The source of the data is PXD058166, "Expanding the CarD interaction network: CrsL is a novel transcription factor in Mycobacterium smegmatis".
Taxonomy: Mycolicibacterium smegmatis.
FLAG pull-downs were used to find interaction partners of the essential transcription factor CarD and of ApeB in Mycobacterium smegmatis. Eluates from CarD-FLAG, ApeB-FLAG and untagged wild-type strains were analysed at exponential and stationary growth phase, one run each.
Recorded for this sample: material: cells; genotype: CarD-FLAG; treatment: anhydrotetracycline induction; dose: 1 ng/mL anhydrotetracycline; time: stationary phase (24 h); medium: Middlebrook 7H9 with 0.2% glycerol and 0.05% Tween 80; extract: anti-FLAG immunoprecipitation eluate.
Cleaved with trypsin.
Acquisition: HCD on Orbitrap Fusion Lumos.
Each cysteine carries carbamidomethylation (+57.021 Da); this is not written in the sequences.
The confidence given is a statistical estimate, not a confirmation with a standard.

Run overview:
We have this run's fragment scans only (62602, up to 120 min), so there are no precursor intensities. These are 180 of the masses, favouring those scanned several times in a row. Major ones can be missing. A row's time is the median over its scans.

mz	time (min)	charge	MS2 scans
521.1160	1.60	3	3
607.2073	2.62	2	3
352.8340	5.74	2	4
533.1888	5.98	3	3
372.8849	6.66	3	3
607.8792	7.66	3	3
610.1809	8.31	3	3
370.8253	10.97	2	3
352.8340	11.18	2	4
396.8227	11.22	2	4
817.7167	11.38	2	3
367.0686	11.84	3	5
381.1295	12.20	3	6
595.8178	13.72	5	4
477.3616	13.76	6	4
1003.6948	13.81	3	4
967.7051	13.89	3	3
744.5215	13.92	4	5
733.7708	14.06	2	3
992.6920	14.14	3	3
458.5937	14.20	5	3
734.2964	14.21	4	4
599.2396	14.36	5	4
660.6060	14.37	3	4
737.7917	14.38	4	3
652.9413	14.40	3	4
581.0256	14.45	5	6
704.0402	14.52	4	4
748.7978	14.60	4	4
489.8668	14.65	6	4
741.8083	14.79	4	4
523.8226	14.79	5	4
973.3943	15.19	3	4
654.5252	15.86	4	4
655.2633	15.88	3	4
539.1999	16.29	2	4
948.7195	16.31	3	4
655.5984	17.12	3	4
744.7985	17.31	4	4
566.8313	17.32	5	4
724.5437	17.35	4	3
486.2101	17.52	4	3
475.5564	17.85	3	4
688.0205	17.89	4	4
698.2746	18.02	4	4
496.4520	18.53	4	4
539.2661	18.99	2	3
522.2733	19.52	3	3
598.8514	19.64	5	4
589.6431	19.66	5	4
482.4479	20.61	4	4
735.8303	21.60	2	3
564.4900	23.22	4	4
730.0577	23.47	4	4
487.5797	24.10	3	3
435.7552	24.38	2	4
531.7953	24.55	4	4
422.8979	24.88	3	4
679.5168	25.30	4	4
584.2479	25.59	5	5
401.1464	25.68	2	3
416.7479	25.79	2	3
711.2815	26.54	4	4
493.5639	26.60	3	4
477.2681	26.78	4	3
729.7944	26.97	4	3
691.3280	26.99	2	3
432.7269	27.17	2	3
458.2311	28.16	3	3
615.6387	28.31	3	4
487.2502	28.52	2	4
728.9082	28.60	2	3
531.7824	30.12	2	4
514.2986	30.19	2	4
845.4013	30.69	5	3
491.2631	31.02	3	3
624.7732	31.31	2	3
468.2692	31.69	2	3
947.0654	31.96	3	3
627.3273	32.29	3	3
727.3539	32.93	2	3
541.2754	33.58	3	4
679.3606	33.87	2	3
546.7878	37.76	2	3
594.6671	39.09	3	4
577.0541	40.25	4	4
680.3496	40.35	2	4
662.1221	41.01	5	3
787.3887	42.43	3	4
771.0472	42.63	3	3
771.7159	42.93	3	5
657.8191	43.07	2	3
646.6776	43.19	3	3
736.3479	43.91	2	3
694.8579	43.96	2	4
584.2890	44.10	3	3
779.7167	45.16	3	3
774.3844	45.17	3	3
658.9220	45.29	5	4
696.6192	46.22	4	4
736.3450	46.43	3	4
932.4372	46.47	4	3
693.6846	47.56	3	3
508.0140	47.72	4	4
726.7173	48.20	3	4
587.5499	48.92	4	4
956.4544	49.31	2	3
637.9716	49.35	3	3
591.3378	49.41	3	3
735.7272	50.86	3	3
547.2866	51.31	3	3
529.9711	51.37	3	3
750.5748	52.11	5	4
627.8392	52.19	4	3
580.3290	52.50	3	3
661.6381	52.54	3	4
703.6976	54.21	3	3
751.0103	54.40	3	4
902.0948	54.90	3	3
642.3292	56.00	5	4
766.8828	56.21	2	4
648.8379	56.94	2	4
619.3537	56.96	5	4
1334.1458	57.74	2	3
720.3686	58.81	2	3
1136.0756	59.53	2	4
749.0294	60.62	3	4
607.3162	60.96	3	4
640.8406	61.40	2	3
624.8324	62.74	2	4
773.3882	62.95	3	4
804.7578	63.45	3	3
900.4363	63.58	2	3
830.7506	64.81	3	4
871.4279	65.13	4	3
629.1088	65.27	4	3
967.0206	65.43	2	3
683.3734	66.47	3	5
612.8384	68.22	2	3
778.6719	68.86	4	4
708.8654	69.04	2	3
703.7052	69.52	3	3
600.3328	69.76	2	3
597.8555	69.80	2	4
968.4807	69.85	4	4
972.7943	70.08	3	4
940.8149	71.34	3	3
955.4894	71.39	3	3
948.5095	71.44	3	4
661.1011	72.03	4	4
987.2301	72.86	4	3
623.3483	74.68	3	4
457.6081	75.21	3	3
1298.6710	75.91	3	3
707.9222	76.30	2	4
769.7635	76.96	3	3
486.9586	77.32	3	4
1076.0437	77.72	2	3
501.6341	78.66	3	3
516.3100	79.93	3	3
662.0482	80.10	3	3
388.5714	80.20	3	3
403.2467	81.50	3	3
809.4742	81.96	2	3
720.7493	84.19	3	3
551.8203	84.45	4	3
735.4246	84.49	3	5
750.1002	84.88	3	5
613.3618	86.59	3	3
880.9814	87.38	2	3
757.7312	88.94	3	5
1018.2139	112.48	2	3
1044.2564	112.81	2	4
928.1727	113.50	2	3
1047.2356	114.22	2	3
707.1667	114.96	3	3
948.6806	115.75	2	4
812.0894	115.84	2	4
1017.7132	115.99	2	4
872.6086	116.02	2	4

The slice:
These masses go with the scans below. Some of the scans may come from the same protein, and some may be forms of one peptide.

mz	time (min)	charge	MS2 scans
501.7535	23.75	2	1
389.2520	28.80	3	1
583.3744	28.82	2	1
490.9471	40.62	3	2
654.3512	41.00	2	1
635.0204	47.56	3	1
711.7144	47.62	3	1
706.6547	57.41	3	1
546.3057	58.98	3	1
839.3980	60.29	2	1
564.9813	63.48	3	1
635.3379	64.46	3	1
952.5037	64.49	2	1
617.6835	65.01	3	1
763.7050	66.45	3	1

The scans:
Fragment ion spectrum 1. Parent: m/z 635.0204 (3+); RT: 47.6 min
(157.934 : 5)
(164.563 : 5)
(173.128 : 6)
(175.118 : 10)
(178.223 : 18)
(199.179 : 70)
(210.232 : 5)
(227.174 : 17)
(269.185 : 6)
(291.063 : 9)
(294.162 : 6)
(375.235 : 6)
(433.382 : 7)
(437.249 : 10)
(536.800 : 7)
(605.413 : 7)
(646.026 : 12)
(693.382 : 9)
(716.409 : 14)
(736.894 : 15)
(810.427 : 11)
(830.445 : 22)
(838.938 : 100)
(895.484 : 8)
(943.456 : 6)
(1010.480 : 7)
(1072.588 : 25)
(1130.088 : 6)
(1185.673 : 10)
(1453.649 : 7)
Rank 1: LIGFSAELGGKNPMIVTR, almost certain, 99%
From: Putative succinate-semialdehyde dehydrogenase [NADP(+)] (gabD2, A0R4Q0)
Assignments: y1 (175.118); a2 (199.179); b2 (227.174); y3 (375.235); y10++ (536.800); y13++ (693.382); y6 (716.409); y14++ (736.894); y15++ (810.427); y7 (830.445); y16++ (838.938); y17++ (895.484); y10 (1072.588); y11 (1185.673)

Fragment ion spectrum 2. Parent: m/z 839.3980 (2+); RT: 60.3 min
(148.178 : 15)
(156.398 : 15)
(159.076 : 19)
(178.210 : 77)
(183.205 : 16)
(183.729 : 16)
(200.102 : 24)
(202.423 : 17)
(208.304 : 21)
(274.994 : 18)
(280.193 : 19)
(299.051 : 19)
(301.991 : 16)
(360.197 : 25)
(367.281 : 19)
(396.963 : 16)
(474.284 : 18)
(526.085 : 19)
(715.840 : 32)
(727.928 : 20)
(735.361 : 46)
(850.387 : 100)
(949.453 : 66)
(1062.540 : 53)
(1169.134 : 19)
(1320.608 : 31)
Rank 1: SAAQEEIVDMMLNAR, almost certain, 99%
From: Putative succinate-semialdehyde dehydrogenase [NADP(+)] (gabD2, A0R4Q0)
Assignments: b2 (159.076); int AQ (200.102); y3 (360.197); y12-H2O++ (715.840); y6 (735.361); y7 (850.387); y8 (949.453); y9 (1062.540)

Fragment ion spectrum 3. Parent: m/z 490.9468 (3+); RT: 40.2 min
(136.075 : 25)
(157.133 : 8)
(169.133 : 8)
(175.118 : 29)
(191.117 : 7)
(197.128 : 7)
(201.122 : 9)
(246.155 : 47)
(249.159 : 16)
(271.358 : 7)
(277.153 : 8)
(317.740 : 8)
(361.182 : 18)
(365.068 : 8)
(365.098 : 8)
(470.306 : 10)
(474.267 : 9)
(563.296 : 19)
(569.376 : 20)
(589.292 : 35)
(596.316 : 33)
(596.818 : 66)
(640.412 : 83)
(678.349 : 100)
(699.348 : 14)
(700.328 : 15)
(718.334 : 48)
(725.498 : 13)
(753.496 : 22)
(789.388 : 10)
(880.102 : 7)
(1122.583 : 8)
Rank 1: LRSLVAIEDLDAR, almost certain, 99%
From: Putative succinate-semialdehyde dehydrogenase [NADP(+)] (gabD2, A0R4Q0)
Assignments: y1 (175.118); int SL (201.122); y2 (246.155); y3 (361.182); b4 (470.306); y4 (474.267); b5 (569.376); y5 (589.292); b6 (640.412); y6-H2O (700.328); y6 (718.334); a7 (725.498); b7 (753.496)

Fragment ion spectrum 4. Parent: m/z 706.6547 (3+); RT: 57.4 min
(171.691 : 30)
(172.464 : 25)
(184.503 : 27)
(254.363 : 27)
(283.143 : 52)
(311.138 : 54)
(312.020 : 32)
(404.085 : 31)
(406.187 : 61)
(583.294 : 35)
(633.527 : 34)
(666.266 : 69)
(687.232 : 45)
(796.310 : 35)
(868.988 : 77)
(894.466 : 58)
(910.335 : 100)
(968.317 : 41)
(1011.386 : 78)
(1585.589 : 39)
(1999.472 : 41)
Rank 1: FYEPTVLTGVTDEMECAR, highly likely, 90%
From: Putative succinate-semialdehyde dehydrogenase [NADP(+)] (gabD2, A0R4Q0)
Assignments: a2 (283.143); b2 (311.138); y3 (406.187); y5 (666.266); y7 (910.335); y8 (1011.386)

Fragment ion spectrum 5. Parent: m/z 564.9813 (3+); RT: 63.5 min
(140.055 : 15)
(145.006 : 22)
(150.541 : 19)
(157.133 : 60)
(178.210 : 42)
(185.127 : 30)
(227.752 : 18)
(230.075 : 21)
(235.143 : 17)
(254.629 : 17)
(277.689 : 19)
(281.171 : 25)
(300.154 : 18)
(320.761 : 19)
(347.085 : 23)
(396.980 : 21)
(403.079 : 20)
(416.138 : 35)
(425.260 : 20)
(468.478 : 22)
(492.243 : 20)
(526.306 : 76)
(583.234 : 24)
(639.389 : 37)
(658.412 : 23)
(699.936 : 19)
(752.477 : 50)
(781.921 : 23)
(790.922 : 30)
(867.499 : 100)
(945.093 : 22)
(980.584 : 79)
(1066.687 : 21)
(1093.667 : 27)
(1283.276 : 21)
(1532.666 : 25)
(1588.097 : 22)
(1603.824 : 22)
Rank 1: IANDDALLDLLTLHR, almost certain, 99%
From: Radical SAM domain protein (MSMEG_5410, A0R3B3)
Assignments: a2 (157.133); b2 (185.127); int ND (230.075); int DAL (300.154); int ANDD (416.138); y3 (425.260); y4 (526.306); b6-NH3 (583.234); y5 (639.389); y6 (752.477); y7 (867.499); y8 (980.584); y9 (1093.667)

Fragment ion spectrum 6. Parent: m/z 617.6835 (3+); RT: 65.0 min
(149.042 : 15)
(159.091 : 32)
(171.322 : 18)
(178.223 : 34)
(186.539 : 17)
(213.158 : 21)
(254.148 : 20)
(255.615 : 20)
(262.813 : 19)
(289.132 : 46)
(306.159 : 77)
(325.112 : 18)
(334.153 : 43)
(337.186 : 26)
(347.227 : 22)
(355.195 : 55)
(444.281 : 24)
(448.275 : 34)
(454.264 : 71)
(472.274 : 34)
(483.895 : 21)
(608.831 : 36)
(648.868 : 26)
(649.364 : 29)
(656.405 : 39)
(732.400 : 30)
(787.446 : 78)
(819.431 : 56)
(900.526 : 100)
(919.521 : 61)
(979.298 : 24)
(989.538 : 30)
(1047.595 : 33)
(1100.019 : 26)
Rank 1: VLNLDPPLGISGTLWQK, highly likely, 90%
From: Putative succinate-semialdehyde dehydrogenase [NADP(+)] (gabD2, A0R4Q0)
Assignments: imm W (159.091); b2 (213.158); y12++ (648.868); y12++ isotope (649.364); y6 (732.400); y7 (819.431); b9 (919.521); y9 (989.538)
Probably mixed in: WFLMASPILR [z=2] - b2 (334.153); y6 (656.405); y7 (787.446); y8 (900.526); y9 (1047.595)

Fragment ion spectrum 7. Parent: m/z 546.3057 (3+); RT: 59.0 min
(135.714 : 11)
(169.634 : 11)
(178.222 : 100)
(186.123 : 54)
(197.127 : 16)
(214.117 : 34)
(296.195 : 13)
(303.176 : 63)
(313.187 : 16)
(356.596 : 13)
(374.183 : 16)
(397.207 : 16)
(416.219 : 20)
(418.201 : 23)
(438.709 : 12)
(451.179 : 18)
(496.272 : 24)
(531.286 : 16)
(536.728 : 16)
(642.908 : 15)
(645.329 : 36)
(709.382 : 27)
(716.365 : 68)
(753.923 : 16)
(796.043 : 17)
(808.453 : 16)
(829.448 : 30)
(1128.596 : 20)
Rank 1: NVVPVAEVLANIDQR, almost certain, 99%
From: Radical SAM domain protein (MSMEG_5410, A0R3B3)
Assignments: a2 (186.123); int VP (197.127); b2 (214.117); int VVP (296.195); y2 (303.176); b3 (313.187); int PVAE (397.207); y3 (418.201); int PVAEV (496.272); y4 (531.286); y5 (645.329); b7 (709.382); y6 (716.365); b8 (808.453); y7 (829.448); y10 (1128.596)

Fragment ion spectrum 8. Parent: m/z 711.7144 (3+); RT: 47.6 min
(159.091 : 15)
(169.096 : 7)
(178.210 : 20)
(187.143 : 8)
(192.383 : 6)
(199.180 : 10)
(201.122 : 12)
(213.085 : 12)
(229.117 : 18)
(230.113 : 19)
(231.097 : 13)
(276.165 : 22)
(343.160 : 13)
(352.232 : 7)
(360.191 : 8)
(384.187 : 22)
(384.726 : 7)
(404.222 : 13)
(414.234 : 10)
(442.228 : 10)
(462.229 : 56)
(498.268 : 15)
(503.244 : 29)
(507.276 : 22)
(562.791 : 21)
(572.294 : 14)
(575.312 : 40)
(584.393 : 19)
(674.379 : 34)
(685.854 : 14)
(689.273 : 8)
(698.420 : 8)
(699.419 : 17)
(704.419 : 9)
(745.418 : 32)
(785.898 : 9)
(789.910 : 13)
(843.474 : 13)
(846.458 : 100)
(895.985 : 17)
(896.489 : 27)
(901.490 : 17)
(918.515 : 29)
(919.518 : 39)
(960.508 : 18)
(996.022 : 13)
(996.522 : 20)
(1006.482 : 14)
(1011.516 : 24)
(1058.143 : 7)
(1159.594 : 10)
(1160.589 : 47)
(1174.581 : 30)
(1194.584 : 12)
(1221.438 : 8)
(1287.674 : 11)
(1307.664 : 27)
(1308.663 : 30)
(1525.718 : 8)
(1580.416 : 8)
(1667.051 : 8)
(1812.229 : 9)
Rank 1: AAAEVIDRGQYITAVLGETR, almost certain, 99%
From: NADH-ubiquinone oxidoreductase/multisubunit na+/h+ antiporter, d subunit (MSMEG_0846, A0QQR1)
Assignments: y2 (276.165); b4 (343.160); a5 (414.234); b5 (442.228); y4 (462.229); y5 (575.312); y6 (674.379); b13-H2O++ (685.854); y7 (745.418); y14++ (789.910); y8 (846.458); y16++ (895.985); y16++ isotope (896.489); y17++ (960.508); y18++ (996.022); y18++ isotope (996.522); b10 (1011.516); b11 (1174.581); b12 (1287.674)

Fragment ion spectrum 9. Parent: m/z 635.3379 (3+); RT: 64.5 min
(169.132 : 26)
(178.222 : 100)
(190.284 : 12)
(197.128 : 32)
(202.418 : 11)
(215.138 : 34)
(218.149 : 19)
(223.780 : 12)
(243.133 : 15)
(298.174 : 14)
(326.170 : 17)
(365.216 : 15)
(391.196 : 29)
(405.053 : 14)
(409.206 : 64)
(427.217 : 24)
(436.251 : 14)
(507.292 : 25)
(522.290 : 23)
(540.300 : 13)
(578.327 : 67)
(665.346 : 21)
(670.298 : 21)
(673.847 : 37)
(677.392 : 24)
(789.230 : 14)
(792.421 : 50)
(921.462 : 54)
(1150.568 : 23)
Rank 1: ELTTIPVGTAEDVAAAFAK, almost certain, 99%
From: Putative succinate-semialdehyde dehydrogenase [NADP(+)] (gabD2, A0R4Q0)
Assignments: int PV-CO (169.132); int PV (197.128); a2 (215.138); y2 (218.149); b2 (243.133); b3-H2O (326.170); y3 (365.216); b4-H2O (427.217); y4 (436.251); y5 (507.292); b5-H2O (540.300); y6 (578.327); y14++ (673.847); y7 (677.392); y8 (792.421); y9 (921.462); y12 (1150.568)

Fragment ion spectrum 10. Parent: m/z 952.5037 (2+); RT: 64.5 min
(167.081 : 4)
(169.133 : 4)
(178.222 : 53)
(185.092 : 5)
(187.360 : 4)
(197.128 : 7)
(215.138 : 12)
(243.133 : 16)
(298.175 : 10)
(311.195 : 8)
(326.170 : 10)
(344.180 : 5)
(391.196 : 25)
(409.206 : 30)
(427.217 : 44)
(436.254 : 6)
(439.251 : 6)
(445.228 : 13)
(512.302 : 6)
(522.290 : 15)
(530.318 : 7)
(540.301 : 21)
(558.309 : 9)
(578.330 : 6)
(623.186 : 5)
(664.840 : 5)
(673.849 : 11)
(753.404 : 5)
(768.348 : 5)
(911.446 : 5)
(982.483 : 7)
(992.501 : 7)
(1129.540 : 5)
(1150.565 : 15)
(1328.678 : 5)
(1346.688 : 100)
Same neutral mass as scan 9, at another charge and at about the same time. Shared peaks include scan 9's b2, y4, y6, y12 and y14++.
Rank 1: ELTTIPVGTAEDVAAAFAK, highly likely, 90%
From: Putative succinate-semialdehyde dehydrogenase [NADP(+)] (gabD2, A0R4Q0)
Assignments: int PV-CO (169.133); int PV (197.128); a2 (215.138); b2 (243.133); b3-H2O (326.170); b3 (344.180); b4-H2O (427.217); y4 (436.254); b4 (445.228); a5 (530.318); b5-H2O (540.301); b5 (558.309); y6 (578.330); y14-H2O++ (664.840); y14++ (673.849); y10 (992.501); y12 (1150.565); y14-H2O (1328.678); y14 (1346.688)

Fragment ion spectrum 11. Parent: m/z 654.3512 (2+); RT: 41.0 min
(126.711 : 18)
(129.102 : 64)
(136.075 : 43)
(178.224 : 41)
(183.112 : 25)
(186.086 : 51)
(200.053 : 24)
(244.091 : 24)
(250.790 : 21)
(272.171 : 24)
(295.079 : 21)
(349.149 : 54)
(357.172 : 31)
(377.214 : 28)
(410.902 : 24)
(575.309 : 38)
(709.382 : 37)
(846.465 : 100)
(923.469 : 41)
Compared with scan 8, the neutral mass is about 825.43 Da lighter. Shared peaks include that scan's y5. Moved by the same mass: that scan's b10 to 186.086 (b2 here), b11 to 349.149 (b3 here).
Rank 1: GQYITAVLGETR, highly likely, 90%
From: NADH-ubiquinone oxidoreductase/multisubunit na+/h+ antiporter, d subunit (MSMEG_0846, A0QQR1)
Assignments: imm Y (136.075); b2 (186.086); b3 (349.149); y5 (575.309); b8 (846.465)

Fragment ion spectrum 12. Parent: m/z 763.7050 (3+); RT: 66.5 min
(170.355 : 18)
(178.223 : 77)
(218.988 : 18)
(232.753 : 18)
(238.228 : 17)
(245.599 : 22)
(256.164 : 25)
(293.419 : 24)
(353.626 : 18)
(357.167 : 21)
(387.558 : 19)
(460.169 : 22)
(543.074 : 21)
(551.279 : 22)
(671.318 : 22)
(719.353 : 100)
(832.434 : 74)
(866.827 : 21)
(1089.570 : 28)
Rank 1: LAATYDFTADMGSLISEDQIK, about even, 60%
From: Putative succinate-semialdehyde dehydrogenase [NADP(+)] (gabD2, A0R4Q0), if the peptide is right
Assignments: b3 (256.164); int SEDQ (460.169); y6 (719.353); y7 (832.434); y10 (1089.570)

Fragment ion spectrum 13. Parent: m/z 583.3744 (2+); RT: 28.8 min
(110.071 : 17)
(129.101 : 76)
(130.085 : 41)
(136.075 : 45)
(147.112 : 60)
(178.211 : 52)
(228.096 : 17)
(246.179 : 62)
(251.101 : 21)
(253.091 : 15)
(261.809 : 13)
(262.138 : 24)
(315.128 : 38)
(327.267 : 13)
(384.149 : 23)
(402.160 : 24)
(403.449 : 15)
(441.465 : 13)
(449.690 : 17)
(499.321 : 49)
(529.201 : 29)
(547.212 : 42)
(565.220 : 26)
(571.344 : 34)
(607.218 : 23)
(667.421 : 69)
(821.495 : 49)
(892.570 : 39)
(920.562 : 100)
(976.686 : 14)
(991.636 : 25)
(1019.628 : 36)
Rank 1: RVQGLLPGVVK, highly likely, 90%
From: Putative succinate-semialdehyde dehydrogenase [NADP(+)] (gabD2, A0R4Q0)
Assignments: y1-H2O (129.101); y1-NH3 (130.085); y1 (147.112); y2 (246.179); y5 (499.321); b6 (667.421); b8 (821.495); a9 (892.570); b9 (920.562); a10 (991.636); b10 (1019.628)

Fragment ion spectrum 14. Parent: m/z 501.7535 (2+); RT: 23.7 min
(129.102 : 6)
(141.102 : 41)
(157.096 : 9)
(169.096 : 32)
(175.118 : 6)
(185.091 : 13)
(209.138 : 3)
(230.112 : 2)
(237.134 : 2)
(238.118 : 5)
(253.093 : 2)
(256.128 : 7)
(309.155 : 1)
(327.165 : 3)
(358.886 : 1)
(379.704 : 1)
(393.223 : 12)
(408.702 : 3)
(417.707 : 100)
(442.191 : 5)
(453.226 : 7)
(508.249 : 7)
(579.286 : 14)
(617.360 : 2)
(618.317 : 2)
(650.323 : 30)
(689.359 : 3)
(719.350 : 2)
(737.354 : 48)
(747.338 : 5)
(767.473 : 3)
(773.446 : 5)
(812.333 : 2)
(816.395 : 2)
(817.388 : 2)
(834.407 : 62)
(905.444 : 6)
Rank 1: PAPSAADFAR, almost certain, 99%
From: Putative succinate-semialdehyde dehydrogenase [NADP(+)] (gabD2, A0R4Q0)
Assignments: a2 (141.102); int PS-CO (157.096); b2 (169.096); y1 (175.118); int PS (185.091); int SAA (230.112); int APS-H2O (238.118); int APS (256.128); int APSA (327.165); y3 (393.223); y8-H2O++ (408.702); y8++ (417.707); int PSAAD (442.191); y9++ (453.226); y4 (508.249); y5 (579.286); y6 (650.323); y7-H2O (719.350); y7 (737.354); y8-H2O (816.395); y8-NH3 (817.388); y8 (834.407); y9 (905.444)

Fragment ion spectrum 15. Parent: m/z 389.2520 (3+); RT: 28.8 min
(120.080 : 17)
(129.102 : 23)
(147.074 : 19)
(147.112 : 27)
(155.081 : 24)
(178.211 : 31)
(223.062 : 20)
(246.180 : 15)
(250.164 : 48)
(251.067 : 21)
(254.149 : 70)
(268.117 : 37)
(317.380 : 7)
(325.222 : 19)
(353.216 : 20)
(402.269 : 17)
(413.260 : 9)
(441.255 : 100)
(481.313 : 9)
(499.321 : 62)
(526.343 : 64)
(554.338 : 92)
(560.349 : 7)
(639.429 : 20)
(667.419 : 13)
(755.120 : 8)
The same neutral mass as scan 13, in a different charge state and at about the same time. Recurring here: scan 13's b6, y1, y2 and y5.
Rank 1: RVQGLLPGVVK, almost certain, 99%
From: Putative succinate-semialdehyde dehydrogenase [NADP(+)] (gabD2, A0R4Q0)
Assignments: b2-NH3++ (120.080); y1-H2O (129.102); y1 (147.112); int PG (155.081); y2 (246.180); y5++ (250.164); int PGV (254.149); int PGVV (353.216); y4 (402.269); a4 (413.260); b4 (441.255); y5 (499.321); a5 (526.343); b5 (554.338); a6 (639.429); b6 (667.419)

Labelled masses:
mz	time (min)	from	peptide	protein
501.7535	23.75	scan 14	PAPSAADFAR	gabD2
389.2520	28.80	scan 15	RVQGLLPGVVK	gabD2
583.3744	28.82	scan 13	RVQGLLPGVVK	gabD2
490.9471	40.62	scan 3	LRSLVAIEDLDAR	gabD2
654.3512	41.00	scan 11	GQYITAVLGETR	NADH-ubiquinone oxidoreductase/multisubunit na+/h+ antiporter, d subunit (A0QQR1)
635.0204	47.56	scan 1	LIGFSAELGGKNPMIVTR	gabD2
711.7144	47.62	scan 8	AAAEVIDRGQYITAVLGETR	NADH-ubiquinone oxidoreductase/multisubunit na+/h+ antiporter, d subunit (A0QQR1)
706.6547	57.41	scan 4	FYEPTVLTGVTDEMECAR	gabD2
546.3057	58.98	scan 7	NVVPVAEVLANIDQR	Radical SAM domain protein (A0R3B3)
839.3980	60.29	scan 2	SAAQEEIVDMMLNAR	gabD2
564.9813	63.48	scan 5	IANDDALLDLLTLHR	Radical SAM domain protein (A0R3B3)
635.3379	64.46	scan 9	ELTTIPVGTAEDVAAAFAK	gabD2
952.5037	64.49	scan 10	ELTTIPVGTAEDVAAAFAK	gabD2
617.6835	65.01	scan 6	VLNLDPPLGISGTLWQK	gabD2
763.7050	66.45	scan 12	LAATYDFTADMGSLISEDQIK (uncertain)	gabD2, if the peptide is right

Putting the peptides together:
- Scans 1, 2, 3, 4, 6, 9, 10, 13, 14 and 15: 8 peptides of Putative succinate-semialdehyde dehydrogenase [NADP(+)] (gabD2, A0R4Q0). These scans cover residues 2-24, 37-55, 102-116, 130-140, 248-265, 367-384 and 486-502 of its 517 residues. Scan 12 may belong here too.
- Scans 5 and 7: 2 peptides of Radical SAM domain protein (MSMEG_5410, A0R3B3). These scans cover residues 140-154 and 202-216 of its 522 residues.
- Scans 8 and 11: 2 peptides of NADH-ubiquinone oxidoreductase/multisubunit na+/h+ antiporter, d subunit (MSMEG_0846, A0QQR1). These scans cover residues 512-531 of its 531 residues.